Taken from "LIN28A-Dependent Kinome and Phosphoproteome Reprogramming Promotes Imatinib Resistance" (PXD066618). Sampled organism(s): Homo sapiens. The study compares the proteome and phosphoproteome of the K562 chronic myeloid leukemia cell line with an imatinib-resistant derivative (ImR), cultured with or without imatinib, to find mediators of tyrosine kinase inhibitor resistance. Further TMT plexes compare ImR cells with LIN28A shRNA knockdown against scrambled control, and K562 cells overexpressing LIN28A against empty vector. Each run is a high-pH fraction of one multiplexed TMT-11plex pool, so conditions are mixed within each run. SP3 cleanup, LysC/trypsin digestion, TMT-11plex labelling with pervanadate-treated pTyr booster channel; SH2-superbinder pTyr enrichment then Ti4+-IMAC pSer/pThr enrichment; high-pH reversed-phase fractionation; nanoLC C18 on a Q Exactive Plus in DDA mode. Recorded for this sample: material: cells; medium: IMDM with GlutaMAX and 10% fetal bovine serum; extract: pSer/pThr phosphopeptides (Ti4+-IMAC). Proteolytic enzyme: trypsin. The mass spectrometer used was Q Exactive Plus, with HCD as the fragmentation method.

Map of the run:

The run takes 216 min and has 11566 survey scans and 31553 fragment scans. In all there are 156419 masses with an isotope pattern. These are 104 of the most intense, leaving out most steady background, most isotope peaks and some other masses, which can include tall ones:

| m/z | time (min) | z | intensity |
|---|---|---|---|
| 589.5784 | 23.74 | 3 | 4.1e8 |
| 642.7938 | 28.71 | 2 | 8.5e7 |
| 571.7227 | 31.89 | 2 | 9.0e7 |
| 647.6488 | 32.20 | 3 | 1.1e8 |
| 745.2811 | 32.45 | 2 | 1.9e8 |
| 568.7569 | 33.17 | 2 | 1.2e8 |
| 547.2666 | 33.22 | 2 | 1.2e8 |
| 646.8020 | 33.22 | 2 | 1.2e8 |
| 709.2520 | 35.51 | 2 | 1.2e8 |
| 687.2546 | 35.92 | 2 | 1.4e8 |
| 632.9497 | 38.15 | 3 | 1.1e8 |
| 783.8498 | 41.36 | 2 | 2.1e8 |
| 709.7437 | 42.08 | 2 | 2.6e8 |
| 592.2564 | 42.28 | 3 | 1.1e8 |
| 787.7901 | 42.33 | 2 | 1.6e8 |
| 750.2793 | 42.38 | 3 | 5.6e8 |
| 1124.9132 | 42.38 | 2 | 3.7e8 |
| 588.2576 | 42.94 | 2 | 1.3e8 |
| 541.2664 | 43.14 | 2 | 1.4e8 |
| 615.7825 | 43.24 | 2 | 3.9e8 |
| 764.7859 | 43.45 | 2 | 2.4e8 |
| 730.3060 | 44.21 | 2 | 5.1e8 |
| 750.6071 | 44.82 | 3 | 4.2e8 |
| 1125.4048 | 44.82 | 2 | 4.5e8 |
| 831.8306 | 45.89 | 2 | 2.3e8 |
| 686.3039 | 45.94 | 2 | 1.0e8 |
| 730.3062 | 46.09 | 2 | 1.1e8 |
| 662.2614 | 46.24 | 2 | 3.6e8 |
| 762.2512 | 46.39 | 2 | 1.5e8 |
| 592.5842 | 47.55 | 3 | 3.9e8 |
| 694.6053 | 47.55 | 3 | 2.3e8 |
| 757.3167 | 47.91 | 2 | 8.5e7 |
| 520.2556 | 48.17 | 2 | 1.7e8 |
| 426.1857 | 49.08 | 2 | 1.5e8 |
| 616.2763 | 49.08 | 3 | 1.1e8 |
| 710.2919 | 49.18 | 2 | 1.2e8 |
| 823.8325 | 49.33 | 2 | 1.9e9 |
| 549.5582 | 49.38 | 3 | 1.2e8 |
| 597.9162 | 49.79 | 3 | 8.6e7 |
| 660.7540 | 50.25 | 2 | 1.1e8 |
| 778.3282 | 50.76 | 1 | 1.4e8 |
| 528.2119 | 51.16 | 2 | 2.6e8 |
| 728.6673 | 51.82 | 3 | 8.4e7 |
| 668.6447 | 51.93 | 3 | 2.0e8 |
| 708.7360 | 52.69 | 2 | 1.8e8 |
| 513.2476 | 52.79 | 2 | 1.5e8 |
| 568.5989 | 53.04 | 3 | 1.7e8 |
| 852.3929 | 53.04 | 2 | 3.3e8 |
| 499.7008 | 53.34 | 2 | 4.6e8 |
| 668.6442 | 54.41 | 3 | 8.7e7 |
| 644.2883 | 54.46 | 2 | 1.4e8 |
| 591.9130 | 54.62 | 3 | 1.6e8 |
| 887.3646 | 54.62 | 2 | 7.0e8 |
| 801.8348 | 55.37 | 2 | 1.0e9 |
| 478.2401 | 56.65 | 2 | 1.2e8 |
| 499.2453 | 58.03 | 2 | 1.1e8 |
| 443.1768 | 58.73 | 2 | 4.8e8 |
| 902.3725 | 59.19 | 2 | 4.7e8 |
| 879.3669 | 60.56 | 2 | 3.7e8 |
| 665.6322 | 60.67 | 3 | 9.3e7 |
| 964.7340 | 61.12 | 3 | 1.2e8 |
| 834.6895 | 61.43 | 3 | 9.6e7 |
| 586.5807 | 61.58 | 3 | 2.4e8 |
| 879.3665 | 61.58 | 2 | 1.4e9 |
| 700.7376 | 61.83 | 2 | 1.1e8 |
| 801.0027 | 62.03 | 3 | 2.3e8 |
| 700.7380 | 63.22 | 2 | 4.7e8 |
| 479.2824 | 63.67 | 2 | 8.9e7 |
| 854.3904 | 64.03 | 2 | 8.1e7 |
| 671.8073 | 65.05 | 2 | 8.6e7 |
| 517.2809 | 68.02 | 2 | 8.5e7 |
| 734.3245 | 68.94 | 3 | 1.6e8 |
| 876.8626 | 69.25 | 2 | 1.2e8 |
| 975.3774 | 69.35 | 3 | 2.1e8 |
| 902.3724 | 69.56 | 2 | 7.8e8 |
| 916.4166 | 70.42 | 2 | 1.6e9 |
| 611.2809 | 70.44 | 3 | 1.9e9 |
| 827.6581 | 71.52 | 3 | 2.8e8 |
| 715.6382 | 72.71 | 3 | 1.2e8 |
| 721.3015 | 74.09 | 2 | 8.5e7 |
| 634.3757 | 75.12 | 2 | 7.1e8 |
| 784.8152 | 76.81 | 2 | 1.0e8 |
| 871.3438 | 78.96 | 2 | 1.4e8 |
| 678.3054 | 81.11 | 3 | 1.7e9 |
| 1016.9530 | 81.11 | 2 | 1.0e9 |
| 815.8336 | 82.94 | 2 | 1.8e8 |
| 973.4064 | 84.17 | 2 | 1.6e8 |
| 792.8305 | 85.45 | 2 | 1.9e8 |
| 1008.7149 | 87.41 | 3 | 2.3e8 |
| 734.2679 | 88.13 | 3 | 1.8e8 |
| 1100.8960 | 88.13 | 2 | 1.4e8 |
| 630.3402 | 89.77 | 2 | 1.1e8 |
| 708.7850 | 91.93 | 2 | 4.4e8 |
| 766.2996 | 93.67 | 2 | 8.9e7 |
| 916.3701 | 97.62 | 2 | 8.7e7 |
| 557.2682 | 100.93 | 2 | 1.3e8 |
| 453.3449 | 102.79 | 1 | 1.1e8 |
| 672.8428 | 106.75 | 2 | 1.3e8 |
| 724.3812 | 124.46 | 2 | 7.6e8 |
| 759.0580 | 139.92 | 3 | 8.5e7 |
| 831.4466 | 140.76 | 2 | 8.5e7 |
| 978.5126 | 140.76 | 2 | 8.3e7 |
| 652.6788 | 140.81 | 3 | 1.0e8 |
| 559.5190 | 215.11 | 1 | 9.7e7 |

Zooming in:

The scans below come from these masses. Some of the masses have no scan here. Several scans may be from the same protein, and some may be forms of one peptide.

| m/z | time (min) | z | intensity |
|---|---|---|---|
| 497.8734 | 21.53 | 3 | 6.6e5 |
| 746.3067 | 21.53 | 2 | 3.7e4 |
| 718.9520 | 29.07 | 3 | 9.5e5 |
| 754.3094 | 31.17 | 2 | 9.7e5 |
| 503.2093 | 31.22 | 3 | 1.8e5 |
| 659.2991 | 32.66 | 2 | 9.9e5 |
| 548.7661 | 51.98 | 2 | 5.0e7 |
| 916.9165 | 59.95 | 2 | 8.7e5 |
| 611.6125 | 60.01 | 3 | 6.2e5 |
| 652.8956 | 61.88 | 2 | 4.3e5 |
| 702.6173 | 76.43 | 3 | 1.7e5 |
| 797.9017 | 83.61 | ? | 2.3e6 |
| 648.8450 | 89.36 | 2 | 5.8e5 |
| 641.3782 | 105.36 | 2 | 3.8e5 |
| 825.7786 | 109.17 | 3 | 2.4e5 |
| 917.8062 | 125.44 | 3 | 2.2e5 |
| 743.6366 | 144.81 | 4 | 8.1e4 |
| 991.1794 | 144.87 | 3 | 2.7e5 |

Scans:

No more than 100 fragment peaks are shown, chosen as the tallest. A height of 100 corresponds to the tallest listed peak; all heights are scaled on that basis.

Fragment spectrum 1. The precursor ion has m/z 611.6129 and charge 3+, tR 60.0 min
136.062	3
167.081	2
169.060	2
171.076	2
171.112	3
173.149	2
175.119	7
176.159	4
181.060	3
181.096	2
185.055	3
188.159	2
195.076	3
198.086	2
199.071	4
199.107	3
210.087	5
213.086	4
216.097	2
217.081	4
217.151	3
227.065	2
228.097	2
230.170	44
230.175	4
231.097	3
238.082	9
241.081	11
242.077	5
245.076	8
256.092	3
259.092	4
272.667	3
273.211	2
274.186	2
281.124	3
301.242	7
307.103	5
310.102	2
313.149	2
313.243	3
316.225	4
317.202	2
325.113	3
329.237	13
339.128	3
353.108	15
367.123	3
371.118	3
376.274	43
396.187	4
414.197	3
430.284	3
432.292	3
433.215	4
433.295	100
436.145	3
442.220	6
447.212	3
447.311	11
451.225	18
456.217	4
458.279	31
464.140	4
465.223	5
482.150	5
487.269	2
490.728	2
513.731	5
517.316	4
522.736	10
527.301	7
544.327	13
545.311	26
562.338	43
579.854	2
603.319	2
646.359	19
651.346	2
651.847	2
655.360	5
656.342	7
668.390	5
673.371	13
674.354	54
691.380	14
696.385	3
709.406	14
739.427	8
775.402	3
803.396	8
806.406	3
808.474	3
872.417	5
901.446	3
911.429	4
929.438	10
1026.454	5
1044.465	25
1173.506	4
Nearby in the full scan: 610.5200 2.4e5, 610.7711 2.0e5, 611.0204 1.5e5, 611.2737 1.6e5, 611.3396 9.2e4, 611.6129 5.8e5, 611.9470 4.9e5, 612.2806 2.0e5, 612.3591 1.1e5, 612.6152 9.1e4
Proposed peptide: (+229.16)-VESEES(+79.97)GDEEGK(+229.16)
Reliability: very strong, 99%
Protein: Protein phosphatase 1 regulatory subunit 7 (PPP1R7, Q15435)
Peak assignments:
- 376.274: y1
- 433.295: y2
- 217.151: y2++
- 562.338: y3
- 691.380: y4
- 806.406: y5
- 329.237: b1
- 458.279: b2
- 545.311: b3
- 674.354: b4
- 803.396: b5
- 544.327: y3-H2O
- 272.667: y3-H2O++
- 673.371: y4-H2O
- 527.301: b3-H2O
- 656.342: b4-H2O
- 872.417: b6-H3PO4
- 929.438: b7-H3PO4
- 1044.465: b8-H3PO4
- 1173.506: b9-H3PO4
- 301.242: a1
- 430.284: a2
- 517.316: a3
- 646.359: a4
- 775.402: a5
- 199.071: int(ES-H2O)
- 217.081: int(ES)
- 227.065: int(DE-H2O)
- 231.097: int(EE-CO)
- 241.081: int(EE-H2O)
- 245.076: int(DE)
- 259.092: int(EE)
- 230.170: whole tag

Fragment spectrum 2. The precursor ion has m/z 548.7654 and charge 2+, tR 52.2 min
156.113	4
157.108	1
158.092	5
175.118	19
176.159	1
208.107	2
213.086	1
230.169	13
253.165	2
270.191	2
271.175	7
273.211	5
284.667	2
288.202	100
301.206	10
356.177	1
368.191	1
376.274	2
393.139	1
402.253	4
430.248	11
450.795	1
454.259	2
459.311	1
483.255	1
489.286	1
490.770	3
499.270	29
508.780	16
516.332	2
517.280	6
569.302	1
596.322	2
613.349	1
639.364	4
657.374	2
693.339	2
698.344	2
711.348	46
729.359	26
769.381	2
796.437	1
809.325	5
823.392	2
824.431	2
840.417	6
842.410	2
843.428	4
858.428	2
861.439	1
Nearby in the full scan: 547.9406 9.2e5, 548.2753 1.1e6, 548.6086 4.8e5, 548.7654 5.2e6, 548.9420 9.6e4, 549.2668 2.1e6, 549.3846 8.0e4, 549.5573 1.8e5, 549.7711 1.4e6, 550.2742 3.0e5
Proposed peptide: (+229.16)-AES(+79.97)PDLR
Reliability: very strong, 99%
Protein: Pre-mRNA 3'-end-processing factor FIP1 (FIP1L1, Q6UN15)
Peak assignments:
- 175.118: y1
- 288.202: y2
- 301.206: b1
- 430.248: b2
- 809.325: b5
- 157.108: y1-H2O
- 158.092: y1-NH3
- 270.191: y2-H2O
- 271.175: y2-NH3
- 483.255: y4-NH3
- 569.302: y5-H3PO4
- 698.344: y6-H3PO4
- 499.270: b3-H3PO4
- 596.322: b4-H3PO4
- 711.348: b5-H3PO4
- 824.431: b6-H3PO4
- 273.211: a1
- 402.253: a2
- 213.086: int(PD)
- 230.169: whole tag

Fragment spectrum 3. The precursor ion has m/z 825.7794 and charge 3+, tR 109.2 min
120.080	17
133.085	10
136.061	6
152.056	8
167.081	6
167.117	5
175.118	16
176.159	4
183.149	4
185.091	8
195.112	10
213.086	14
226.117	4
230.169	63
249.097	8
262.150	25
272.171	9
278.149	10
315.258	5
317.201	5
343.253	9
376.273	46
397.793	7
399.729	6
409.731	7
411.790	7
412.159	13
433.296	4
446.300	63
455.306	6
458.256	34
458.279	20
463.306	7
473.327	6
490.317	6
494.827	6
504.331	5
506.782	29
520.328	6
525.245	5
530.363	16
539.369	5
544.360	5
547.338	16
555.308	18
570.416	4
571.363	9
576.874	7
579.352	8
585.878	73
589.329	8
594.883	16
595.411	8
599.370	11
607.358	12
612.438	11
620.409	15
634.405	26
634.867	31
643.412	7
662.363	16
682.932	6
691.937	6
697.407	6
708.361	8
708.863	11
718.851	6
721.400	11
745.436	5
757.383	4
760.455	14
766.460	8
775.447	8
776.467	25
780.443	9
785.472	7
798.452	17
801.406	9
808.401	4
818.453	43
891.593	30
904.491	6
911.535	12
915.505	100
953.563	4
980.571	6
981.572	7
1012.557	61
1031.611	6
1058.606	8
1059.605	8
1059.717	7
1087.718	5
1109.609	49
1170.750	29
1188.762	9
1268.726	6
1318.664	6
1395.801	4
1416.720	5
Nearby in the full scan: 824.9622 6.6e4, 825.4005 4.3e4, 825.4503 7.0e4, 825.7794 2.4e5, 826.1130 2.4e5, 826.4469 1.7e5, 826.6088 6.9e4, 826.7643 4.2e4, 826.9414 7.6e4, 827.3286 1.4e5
Proposed peptide: (+229.16)-LLRPLS(+79.97)PVT(+79.97)PPPPNSGSK(+229.16)
Reliability: very strong, 99%
Protein: Histone-lysine N-methyltransferase SETD5 (SETD5, Q9C0A6)
Peak assignments:
- 376.273: y1
- 463.306: y2
- 520.328: y3
- 607.358: y4
- 721.400: y5
- 818.453: y6
- 409.731: y6++
- 915.505: y7
- 458.256: y7++
- 1012.557: y8
- 506.782: y8++
- 1109.609: y9
- 555.308: y9++
- 343.253: b1
- 612.438: b3
- 411.790: b5++
- 595.411: b3-NH3
- 891.593: b6-H3PO4
- 446.300: b6-H3PO4++
- 494.827: b7-H3PO4++
- 1087.718: b8-H3PO4
- 544.360: b8-H3PO4++
- 1268.726: b9-H3PO4
- 634.867: b9-H3PO4++
- 780.443: b12-H3PO4++
- 315.258: a1
- 167.117: int(PP-CO)
- 195.112: int(PP)
- 230.169: whole tag

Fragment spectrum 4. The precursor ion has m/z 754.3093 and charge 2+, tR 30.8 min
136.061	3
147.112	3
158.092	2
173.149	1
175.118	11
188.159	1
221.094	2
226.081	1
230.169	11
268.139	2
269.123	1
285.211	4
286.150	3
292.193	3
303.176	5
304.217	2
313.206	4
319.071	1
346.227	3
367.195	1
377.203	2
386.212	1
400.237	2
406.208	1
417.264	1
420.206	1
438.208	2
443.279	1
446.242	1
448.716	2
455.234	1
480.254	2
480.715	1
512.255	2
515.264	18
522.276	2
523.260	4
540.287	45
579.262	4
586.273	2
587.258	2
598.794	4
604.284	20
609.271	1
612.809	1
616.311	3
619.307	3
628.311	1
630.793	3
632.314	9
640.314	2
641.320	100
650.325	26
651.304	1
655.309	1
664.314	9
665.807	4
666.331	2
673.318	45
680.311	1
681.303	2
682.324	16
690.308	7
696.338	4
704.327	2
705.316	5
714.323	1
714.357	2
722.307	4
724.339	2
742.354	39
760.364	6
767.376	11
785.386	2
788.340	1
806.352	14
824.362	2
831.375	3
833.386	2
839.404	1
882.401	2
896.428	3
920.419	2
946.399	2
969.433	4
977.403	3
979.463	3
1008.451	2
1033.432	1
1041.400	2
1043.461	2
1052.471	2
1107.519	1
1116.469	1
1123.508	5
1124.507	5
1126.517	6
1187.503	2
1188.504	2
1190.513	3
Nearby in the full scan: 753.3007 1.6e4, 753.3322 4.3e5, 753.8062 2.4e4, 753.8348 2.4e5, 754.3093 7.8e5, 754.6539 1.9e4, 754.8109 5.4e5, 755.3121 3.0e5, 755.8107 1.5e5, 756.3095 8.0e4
Proposed peptide: (+229.16)-M(+15.99)SDTGS(+79.97)PGM(+15.99)QR
Reliability: very strong, 98%
Protein: Kinesin-like protein KIF1B (KIF1B, O60333)
Peak assignments:
- 175.118: y1
- 303.176: y2
- 604.284: y5
- 377.203: b1
- 579.262: b3
- 680.311: b4
- 158.092: y1-NH3
- 286.150: y2-NH3
- 386.212: y3-CH4SO
- 540.287: y5-CH4SO
- 587.258: y5-NH3
- 831.375: y8-H3PO4
- 946.399: y9-H3PO4
- 1033.432: y10-H3PO4
- 400.237: b2-CH4SO
- 515.264: b3-CH4SO
- 616.311: b4-CH4SO
- 806.352: b6-H3PO4
- 705.316: parent-H3PO4++
- 722.307: parent-CH4SO++
- 230.169: whole tag

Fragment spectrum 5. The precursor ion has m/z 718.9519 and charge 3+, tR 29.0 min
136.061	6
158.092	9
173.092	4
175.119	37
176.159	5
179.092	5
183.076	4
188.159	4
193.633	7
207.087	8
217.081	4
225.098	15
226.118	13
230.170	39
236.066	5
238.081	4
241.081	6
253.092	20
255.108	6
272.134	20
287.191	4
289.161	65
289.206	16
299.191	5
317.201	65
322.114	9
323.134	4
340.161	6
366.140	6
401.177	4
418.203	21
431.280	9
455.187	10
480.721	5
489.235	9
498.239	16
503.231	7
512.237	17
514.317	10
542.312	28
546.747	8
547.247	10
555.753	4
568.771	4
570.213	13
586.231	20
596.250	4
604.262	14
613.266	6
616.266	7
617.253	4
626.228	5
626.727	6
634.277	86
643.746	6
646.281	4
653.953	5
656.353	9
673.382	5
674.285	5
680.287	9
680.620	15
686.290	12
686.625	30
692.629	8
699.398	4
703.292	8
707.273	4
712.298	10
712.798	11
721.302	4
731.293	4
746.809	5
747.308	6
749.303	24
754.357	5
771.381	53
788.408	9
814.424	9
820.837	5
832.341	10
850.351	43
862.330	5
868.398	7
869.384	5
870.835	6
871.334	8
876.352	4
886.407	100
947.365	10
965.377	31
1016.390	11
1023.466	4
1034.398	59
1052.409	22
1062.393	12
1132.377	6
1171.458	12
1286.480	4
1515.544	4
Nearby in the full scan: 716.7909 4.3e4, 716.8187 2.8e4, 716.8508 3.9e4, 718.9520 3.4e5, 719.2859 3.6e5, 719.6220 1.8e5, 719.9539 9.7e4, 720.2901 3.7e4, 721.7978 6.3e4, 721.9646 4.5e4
Proposed peptide: (+229.16)-SPQNDDHS(+79.97)DTDSEENR
Reliability: very strong, 99%
Protein: Poly(ADP-ribose) glycohydrolase (PARG, Q86W56)
Peak assignments:
- 175.119: y1
- 289.161: y2
- 418.203: y3
- 547.247: y4
- 634.277: y5
- 749.303: y6
- 850.351: y7
- 965.377: y8
- 1132.377: y9
- 317.201: b1
- 542.312: b3
- 656.353: b4
- 771.381: b5
- 886.407: b6
- 1023.466: b7
- 512.237: b7++
- 158.092: y1-NH3
- 272.134: y2-NH3
- 401.177: y3-NH3
- 616.266: y5-H2O
- 617.253: y5-NH3
- 731.293: y6-H2O
- 832.341: y7-H2O
- 947.365: y8-H2O
- 1034.398: y9-H3PO4
- 1171.458: y10-H3PO4
- 586.231: y10-H3PO4++
- 1286.480: y11-H3PO4
- 643.746: y11-H3PO4++
- 1515.544: y13-H3PO4
- 870.835: y15-H3PO4++
- 754.357: b5-NH3
- 868.398: b6-H2O
- 869.384: b6-NH3
- 503.231: b7-H2O++
- 546.747: b8-H3PO4++
- 604.262: b9-H3PO4++
- 712.298: b11-H3PO4++
- 289.206: a1
- 514.317: a3
- 686.290: parent-H3PO4+++
- 217.081: int(DT)
- 225.098: int(DH-CO)
- 226.118: int(PQ)
- 253.092: int(DH)
- 340.161: int(PQN)
- 455.187: int(PQND)
- 570.213: int(PQNDD)
- 707.273: int(PQNDDH)
- 230.170: whole tag
- 712.798: b11-H3PO4++ 13C
- 871.334: y15-H3PO4++ 13C

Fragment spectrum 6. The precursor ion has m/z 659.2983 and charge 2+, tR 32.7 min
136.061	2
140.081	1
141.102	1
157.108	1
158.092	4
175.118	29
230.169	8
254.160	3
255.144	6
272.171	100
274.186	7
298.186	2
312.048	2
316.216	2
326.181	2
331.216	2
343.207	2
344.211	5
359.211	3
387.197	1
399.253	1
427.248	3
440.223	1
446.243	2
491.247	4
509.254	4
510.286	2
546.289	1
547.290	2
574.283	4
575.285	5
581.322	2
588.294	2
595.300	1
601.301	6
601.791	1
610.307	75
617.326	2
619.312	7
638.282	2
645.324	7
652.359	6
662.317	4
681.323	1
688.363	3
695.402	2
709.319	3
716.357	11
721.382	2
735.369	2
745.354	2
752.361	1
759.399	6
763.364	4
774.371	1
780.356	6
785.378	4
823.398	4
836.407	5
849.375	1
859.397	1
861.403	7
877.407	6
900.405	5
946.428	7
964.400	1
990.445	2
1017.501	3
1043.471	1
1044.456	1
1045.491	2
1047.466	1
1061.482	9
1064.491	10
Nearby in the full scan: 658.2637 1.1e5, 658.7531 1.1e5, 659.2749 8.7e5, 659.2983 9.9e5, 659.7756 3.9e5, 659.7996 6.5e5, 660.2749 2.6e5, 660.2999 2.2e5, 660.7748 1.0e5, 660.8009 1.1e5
Proposed peptide: (+229.16)-ESESTNS(+79.97)VR
Reliability: very strong, 99%
Protein: Transient receptor potential cation channel subfamily M member 7 (TRPM7, Q96QT4)
Peak assignments:
- 175.118: y1
- 274.186: y2
- 359.211: b1
- 446.243: b2
- 575.285: b3
- 662.317: b4
- 763.364: b5
- 877.407: b6
- 157.108: y1-H2O
- 158.092: y1-NH3
- 343.207: y3-H3PO4
- 645.324: y6-H3PO4
- 774.371: y7-H3PO4
- 861.403: y8-H3PO4
- 745.354: b5-H2O
- 859.397: b6-H2O
- 946.428: b7-H3PO4
- 1045.491: b8-H3PO4
- 331.216: a1
- 547.290: a3
- 735.369: a5
- 610.307: parent-H3PO4++
- 230.169: whole tag

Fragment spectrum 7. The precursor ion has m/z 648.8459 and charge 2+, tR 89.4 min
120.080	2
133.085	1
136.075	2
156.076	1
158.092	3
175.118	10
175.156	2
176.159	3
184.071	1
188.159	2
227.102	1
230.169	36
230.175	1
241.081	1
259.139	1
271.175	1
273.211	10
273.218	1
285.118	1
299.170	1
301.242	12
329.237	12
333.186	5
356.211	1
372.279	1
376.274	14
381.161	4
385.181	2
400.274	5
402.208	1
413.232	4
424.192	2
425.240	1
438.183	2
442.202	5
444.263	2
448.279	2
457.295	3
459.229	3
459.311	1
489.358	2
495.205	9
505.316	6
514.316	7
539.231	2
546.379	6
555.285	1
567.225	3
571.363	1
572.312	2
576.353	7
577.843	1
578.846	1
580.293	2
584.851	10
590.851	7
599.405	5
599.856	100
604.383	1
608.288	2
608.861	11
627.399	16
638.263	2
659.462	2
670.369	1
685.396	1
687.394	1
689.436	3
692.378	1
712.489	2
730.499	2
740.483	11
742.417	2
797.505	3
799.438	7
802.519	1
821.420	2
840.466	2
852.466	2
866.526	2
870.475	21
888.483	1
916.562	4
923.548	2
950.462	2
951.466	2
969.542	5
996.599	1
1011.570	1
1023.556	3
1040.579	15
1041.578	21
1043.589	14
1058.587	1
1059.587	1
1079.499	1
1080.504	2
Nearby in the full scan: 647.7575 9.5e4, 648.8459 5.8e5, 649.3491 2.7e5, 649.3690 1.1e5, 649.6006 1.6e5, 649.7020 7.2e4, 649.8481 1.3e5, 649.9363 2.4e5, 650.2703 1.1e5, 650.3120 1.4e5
Proposed peptide: (+229.16)-VAGGLLGS(+79.97)GTR
Reliability: very strong, 99%
Protein: Leucine zipper putative tumor suppressor 2 (LZTS2, Q9BRK4)
Peak assignments:
- 175.118: y1
- 333.186: y3
- 329.237: b1
- 400.274: b2
- 457.295: b3
- 514.316: b4
- 627.399: b5
- 740.483: b6
- 797.505: b7
- 158.092: y1-NH3
- 259.139: y2-NH3
- 402.208: y4-H3PO4
- 459.229: y5-H3PO4
- 572.312: y6-H3PO4
- 685.396: y7-H3PO4
- 742.417: y8-H3PO4
- 799.438: y9-H3PO4
- 870.475: y10-H3PO4
- 866.526: b8-H3PO4
- 923.548: b9-H3PO4
- 301.242: a1
- 372.279: a2
- 599.405: a5
- 712.489: a6
- 599.856: parent-H3PO4++
- 299.170: int(AGGL)
- 230.169: whole tag

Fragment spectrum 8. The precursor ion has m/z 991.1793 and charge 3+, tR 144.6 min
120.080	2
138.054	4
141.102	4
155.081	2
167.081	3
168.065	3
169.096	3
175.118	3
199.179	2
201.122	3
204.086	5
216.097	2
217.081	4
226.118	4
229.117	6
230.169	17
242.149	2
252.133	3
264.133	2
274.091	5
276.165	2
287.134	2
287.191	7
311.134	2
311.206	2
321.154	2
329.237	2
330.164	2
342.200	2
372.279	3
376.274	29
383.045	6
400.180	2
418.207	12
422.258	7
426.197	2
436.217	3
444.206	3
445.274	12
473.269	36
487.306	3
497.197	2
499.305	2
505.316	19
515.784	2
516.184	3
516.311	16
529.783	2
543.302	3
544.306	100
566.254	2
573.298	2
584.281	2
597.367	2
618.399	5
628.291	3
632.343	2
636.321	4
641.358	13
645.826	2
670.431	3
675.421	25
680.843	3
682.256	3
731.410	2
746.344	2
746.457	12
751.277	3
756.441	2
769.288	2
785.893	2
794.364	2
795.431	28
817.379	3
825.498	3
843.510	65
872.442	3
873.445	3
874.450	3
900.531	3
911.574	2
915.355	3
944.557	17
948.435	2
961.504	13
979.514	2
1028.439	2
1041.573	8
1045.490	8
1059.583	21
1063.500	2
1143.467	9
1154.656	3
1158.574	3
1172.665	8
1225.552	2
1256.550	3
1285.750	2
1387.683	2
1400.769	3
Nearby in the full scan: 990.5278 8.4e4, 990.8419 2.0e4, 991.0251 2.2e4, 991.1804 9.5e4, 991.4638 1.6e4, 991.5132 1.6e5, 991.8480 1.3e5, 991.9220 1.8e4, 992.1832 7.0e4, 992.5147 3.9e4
Proposed peptide: (+229.16)-GWAPPGPS(+79.97)PSSGALDLLDTPAGLEK(+229.16)
Reliability: strong, 85%
Close rivals: (+229.16)-GWAPPGPSPS(+79.97)SGALDLLDTPAGLEK(+229.16) - very weak, 15%
The site of the modification is ambiguous.
Protein: Zinc finger MYM-type protein 3 (ZMYM3, Q14202)
Peak assignments for the leading candidate:
- 376.274: y1
- 505.316: y2
- 618.399: y3
- 675.421: y4
- 746.457: y5
- 843.510: y6
- 422.258: y6++
- 944.557: y7
- 1059.583: y8
- 1172.665: y9
- 1285.750: y10
- 1400.769: y11
- 287.191: b1
- 473.269: b2
- 544.306: b3
- 641.358: b4
- 795.431: b6
- 487.306: y2-H2O
- 825.498: y6-H2O
- 1041.573: y8-H2O
- 1154.656: y9-H2O
- 961.504: b8-H3PO4
- 1225.552: b10-H2O
- 445.274: a2
- 516.311: a3
- 141.102: int(AP-CO)
- 155.081: int(PG)
- 169.096: int(AP)
- 201.122: int(LD-CO)
- 216.097: int(SGA)
- 217.081: int(DT)
- 226.118: int(PAG)
- 229.117: int(LD)
- 242.149: int(GAL)
- 252.133: int(PPG)
- 330.164: int(LDT)
- 342.200: int(LDL)
- 400.180: int(PSSGA)
- 516.184: int(PPGPS(+79.97))
- 230.169: whole tag

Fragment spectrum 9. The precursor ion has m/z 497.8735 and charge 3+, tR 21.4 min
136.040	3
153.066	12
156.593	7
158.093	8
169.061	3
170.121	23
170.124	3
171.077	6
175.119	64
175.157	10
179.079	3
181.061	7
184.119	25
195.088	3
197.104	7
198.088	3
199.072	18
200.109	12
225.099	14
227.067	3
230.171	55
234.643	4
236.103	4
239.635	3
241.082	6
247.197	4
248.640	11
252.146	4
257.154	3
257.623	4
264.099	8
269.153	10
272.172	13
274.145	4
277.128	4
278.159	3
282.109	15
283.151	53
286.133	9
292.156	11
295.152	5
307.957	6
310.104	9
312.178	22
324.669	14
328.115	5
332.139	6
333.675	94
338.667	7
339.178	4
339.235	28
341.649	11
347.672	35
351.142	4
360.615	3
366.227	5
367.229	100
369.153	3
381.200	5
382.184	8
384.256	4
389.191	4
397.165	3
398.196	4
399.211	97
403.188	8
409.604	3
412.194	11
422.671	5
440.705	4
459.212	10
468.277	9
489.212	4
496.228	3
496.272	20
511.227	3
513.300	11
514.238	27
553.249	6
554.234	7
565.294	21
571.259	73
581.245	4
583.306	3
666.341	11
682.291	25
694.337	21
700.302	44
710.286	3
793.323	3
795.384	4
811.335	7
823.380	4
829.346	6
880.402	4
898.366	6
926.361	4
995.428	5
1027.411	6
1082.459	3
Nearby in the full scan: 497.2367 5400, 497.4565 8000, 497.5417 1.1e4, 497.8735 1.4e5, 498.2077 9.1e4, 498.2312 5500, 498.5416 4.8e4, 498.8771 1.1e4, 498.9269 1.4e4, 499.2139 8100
Proposed peptide: (+229.16)-HES(+79.97)EEGDSHR
Reliability: very strong, 99%
Protein: Pre-mRNA 3'-end-processing factor FIP1 (FIP1L1, Q6UN15)
Peak assignments:
- 175.119: y1
- 312.178: y2
- 156.593: y2++
- 399.211: y3
- 200.109: y3++
- 514.238: y4
- 257.623: y4++
- 571.259: y5
- 286.133: y5++
- 700.302: y6
- 829.346: y7
- 367.229: b1
- 184.119: b1++
- 496.272: b2
- 248.640: b2++
- 332.139: b3++
- 158.093: y1-NH3
- 295.152: y2-NH3
- 381.200: y3-H2O
- 382.184: y3-NH3
- 496.228: y4-H2O
- 553.249: y5-H2O
- 554.234: y5-NH3
- 277.128: y5-H2O++
- 682.291: y6-H2O
- 341.649: y6-H2O++
- 811.335: y7-H2O
- 898.366: y8-H3PO4
- 1027.411: y9-H3PO4
- 239.635: b2-H2O++
- 565.294: b3-H3PO4
- 283.151: b3-H3PO4++
- 694.337: b4-H3PO4
- 347.672: b4-H3PO4++
- 823.380: b5-H3PO4
- 412.194: b5-H3PO4++
- 880.402: b6-H3PO4
- 440.705: b6-H3PO4++
- 995.428: b7-H3PO4
- 1082.459: b8-H3PO4
- 339.235: a1
- 468.277: a2
- 197.104: int(SH-CO)
- 225.099: int(SH)
- 230.171: whole tag

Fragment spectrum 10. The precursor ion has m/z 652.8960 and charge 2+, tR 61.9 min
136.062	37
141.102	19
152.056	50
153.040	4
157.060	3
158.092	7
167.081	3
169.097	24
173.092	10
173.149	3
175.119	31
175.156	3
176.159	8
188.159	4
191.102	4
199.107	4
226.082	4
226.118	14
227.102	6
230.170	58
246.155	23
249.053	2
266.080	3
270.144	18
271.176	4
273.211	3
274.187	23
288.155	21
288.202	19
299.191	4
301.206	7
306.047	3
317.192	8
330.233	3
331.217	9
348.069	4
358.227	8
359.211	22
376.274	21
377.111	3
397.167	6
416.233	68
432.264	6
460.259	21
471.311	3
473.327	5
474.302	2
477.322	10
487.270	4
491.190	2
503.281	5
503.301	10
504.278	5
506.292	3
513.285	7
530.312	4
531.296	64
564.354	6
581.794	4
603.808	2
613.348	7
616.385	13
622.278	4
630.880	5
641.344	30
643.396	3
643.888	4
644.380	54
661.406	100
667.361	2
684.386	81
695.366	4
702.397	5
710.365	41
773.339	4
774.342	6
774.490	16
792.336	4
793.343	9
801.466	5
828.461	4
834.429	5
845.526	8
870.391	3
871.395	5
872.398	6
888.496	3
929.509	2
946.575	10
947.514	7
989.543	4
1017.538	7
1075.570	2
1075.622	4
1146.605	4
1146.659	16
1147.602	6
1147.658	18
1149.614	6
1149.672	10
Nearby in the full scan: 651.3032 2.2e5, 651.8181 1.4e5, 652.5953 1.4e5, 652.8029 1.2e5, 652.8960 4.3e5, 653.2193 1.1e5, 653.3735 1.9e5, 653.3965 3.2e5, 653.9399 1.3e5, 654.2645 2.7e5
Proposed peptide: (+229.16)-ETALPSTK(+229.16)
Reliability: very strong, 99%
Protein: Pre-mRNA 3'-end-processing factor FIP1 (FIP1L1, Q6UN15)
Peak assignments:
- 376.274: y1
- 477.322: y2
- 564.354: y3
- 661.406: y4
- 774.490: y5
- 845.526: y6
- 946.575: y7
- 359.211: b1
- 460.259: b2
- 531.296: b3
- 644.380: b4
- 828.461: b6
- 929.509: b7
- 643.396: y4-H2O
- 513.285: b3-H2O
- 331.217: a1
- 432.264: a2
- 503.301: a3
- 616.385: a4
- 643.888: parent-H2O++
- 230.170: whole tag
Another precursor seems to contribute: (+229.16)-QLSSGVSEIR (2+, m/z 652.87): y1 175.119, y2 288.202, b2 471.311, y4 504.278, b5 702.397, b6 801.466, y8 834.429, b7 888.496, y9 947.514, b8 1017.538

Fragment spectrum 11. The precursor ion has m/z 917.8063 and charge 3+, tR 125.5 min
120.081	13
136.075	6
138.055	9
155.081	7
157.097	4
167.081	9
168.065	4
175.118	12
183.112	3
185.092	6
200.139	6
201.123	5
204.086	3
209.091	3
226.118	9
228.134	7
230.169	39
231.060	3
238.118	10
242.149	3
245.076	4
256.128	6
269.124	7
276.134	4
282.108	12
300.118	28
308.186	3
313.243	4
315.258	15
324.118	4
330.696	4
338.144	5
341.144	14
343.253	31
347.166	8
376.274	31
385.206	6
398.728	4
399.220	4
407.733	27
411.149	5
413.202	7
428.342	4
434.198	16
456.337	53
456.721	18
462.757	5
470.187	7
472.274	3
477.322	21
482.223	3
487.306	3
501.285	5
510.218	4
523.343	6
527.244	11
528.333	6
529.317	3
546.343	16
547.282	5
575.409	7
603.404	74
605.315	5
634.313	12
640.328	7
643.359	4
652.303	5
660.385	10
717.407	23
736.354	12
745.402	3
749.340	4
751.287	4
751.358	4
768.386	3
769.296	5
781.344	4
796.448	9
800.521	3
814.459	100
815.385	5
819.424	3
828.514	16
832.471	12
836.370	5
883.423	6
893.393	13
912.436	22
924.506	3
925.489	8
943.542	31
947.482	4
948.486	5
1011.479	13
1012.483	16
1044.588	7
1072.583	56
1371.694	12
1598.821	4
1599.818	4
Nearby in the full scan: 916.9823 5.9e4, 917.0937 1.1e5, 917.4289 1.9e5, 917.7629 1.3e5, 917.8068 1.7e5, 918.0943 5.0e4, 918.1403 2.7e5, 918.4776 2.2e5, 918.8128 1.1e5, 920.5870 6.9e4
Proposed peptide: (+229.16)-IIFPQDEPSDLNLQPGNS(+79.97)TK(+229.16)
Reliability: very strong, 99%
Protein: Transient receptor potential cation channel subfamily M member 7 (TRPM7, Q96QT4)
Peak assignments:
- 376.274: y1
- 477.322: y2
- 815.385: y5
- 912.436: y6
- 456.721: y6++
- 634.313: y9++
- 343.253: b1
- 456.337: b2
- 603.404: b3
- 828.514: b5
- 943.542: b6
- 1072.583: b7
- 1371.694: b10
- 1598.821: b12
- 546.343: y3-H3PO4
- 660.385: y4-H3PO4
- 330.696: y4-H3PO4++
- 717.407: y5-H3PO4
- 814.459: y6-H3PO4
- 407.733: y6-H3PO4++
- 315.258: a1
- 428.342: a2
- 575.409: a3
- 800.521: a5
- 1044.588: a7
- 155.081: int(PG)
- 157.097: int(PS-CO)
- 167.081: int(PS-H2O)
- 185.092: int(PS)
- 200.139: int(LN-CO)
- 226.118: int(PQ)
- 228.134: int(LN)
- 242.149: int(LQ)
- 245.076: int(DE)
- 269.124: int(PGN)
- 282.108: int(PSD-H2O)
- 300.118: int(PSD)
- 341.144: int(PQD)
- 413.202: int(PSDL)
- 470.187: int(PQDE)
- 527.244: int(PSDLN)
- 640.328: int(PSDLNL)
- 120.081: imm F
- 230.169: whole tag
- 1599.818: b12 13C

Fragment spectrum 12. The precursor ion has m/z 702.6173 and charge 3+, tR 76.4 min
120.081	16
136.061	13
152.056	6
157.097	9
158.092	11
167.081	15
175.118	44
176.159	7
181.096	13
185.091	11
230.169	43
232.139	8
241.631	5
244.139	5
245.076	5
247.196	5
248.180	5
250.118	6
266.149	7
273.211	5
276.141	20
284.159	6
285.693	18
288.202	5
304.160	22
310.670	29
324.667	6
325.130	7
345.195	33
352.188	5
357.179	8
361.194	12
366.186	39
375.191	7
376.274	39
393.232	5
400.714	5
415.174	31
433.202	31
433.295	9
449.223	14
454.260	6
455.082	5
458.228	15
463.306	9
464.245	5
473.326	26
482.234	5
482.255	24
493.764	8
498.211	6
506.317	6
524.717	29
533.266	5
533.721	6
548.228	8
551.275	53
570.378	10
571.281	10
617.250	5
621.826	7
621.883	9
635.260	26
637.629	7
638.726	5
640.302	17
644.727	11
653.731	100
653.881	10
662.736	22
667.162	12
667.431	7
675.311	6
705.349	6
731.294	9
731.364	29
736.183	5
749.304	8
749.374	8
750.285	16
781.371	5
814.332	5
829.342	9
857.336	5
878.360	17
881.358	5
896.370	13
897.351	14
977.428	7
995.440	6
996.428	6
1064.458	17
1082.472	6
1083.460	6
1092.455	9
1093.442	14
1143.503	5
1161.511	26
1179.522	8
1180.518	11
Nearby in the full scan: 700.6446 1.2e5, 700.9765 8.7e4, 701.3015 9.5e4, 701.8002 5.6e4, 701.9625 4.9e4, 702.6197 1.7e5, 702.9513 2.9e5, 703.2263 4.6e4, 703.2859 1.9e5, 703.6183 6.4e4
Proposed peptide: (+229.16)-DHS(+79.97)PT(+79.97)PSVFNSDEER
Reliability: moderate, 65%
Close rivals: (+229.16)-DHS(+79.97)PTPS(+79.97)VFNSDEER - very weak, 35%
The site of the modification is ambiguous.
Protein: Pre-mRNA 3'-end-processing factor FIP1 (FIP1L1, Q6UN15)
Peak assignments for the leading candidate:
- 175.118: y1
- 304.160: y2
- 433.202: y3
- 548.228: y4
- 635.260: y5
- 749.304: y6
- 896.370: y7
- 995.440: y8
- 1082.472: y9
- 1179.522: y10
- 345.195: b1
- 482.255: b2
- 241.631: b2++
- 325.130: b3++
- 158.092: y1-NH3
- 617.250: y5-H2O
- 731.294: y6-H2O
- 878.360: y7-H2O
- 977.428: y8-H2O
- 1064.458: y9-H2O
- 1161.511: y10-H2O
- 464.245: b2-H2O
- 551.275: b3-H3PO4
- 276.141: b3-H3PO4++
- 324.667: b4-H3PO4++
- 829.342: b5-H3PO4
- 415.174: b5-H3PO4++
- 454.260: a2
- 266.149: int(PSV-H2O)
- 284.159: int(PSV)
- 120.081: imm F
- 230.169: whole tag
- 1180.518: y10 13C

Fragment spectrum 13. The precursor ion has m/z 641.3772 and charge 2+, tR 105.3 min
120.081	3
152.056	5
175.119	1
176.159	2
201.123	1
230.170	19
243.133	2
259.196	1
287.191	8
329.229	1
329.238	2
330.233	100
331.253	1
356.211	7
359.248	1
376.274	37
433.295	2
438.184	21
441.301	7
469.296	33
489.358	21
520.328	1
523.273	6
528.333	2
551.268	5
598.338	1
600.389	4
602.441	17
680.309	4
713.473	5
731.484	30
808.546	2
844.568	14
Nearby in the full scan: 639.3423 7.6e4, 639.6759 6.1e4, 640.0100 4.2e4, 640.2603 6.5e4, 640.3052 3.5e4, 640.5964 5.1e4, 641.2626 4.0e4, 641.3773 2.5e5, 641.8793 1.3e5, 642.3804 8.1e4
Proposed peptide: (+229.16)-GC(+47.98)LELIK(+229.16)
Reliability: strong, 90%
Protein: C-1-tetrahydrofolate synthase, cytoplasmic (MTHFD1, P11586)
Peak assignments:
- 376.274: y1
- 489.358: y2
- 602.441: y3
- 731.484: y4
- 844.568: y5
- 287.191: b1
- 438.184: b2
- 551.268: b3
- 680.309: b4
- 359.248: y1-NH3
- 713.473: y4-H2O
- 259.196: a1
- 523.273: a3
- 243.133: int(LE)
- 230.170: whole tag

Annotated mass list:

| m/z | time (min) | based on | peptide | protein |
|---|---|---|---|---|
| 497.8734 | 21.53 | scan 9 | (+229.16)-HES(+79.97)EEGDSHR | FIP1L1 |
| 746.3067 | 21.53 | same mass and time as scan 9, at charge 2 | (+229.16)-HES(+79.97)EEGDSHR | FIP1L1 |
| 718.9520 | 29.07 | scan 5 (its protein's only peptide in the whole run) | (+229.16)-SPQNDDHS(+79.97)DTDSEENR | PARG (rests on one peptide) |
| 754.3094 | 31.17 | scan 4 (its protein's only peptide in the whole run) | (+229.16)-M(+15.99)SDTGS(+79.97)PGM(+15.99)QR | KIF1B (rests on one peptide) |
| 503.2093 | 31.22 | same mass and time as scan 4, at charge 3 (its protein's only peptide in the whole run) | (+229.16)-M(+15.99)SDTGS(+79.97)PGM(+15.99)QR | KIF1B (rests on one peptide) |
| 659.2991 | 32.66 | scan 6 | (+229.16)-ESESTNS(+79.97)VR | TRPM7 |
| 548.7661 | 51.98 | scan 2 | (+229.16)-AES(+79.97)PDLR | FIP1L1 |
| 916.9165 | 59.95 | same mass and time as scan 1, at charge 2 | (+229.16)-VESEES(+79.97)GDEEGK(+229.16) | PPP1R7 |
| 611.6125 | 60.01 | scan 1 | (+229.16)-VESEES(+79.97)GDEEGK(+229.16) | PPP1R7 |
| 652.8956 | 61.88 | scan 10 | (+229.16)-ETALPSTK(+229.16) | FIP1L1 |
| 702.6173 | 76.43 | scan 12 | (+229.16)-DHS(+79.97)PT(+79.97)PSVFNSDEER (site uncertain) | FIP1L1 |
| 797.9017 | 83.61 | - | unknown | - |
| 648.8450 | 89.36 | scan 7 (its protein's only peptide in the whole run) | (+229.16)-VAGGLLGS(+79.97)GTR | LZTS2 (rests on one peptide) |
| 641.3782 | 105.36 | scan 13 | (+229.16)-GC(+47.98)LELIK(+229.16) | MTHFD1 |
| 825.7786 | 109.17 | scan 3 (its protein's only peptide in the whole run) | (+229.16)-LLRPLS(+79.97)PVT(+79.97)PPPPNSGSK(+229.16) | SETD5 (rests on one peptide) |
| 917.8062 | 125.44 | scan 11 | (+229.16)-IIFPQDEPSDLNLQPGNS(+79.97)TK(+229.16) | TRPM7 |
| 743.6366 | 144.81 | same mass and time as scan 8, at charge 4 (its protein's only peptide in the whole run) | (+229.16)-GWAPPGPS(+79.97)PSSGALDLLDTPAGLEK(+229.16) (site uncertain) | ZMYM3 (rests on one peptide) |
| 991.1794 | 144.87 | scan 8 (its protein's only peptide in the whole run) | (+229.16)-GWAPPGPS(+79.97)PSSGALDLLDTPAGLEK(+229.16) (site uncertain) | ZMYM3 (rests on one peptide) |

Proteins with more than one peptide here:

- Scans 2, 9, 10 and 12: 4 peptides of Pre-mRNA 3'-end-processing factor FIP1 (FIP1L1, Q6UN15). These scans cover residues 247-254, 302-308, 490-504 and 552-561 of its 594 residues.
- Scans 6 and 11: 2 peptides of Transient receptor potential cation channel subfamily M member 7 (TRPM7, Q96QT4). These scans cover residues 1834-1862 of its 1865 residues.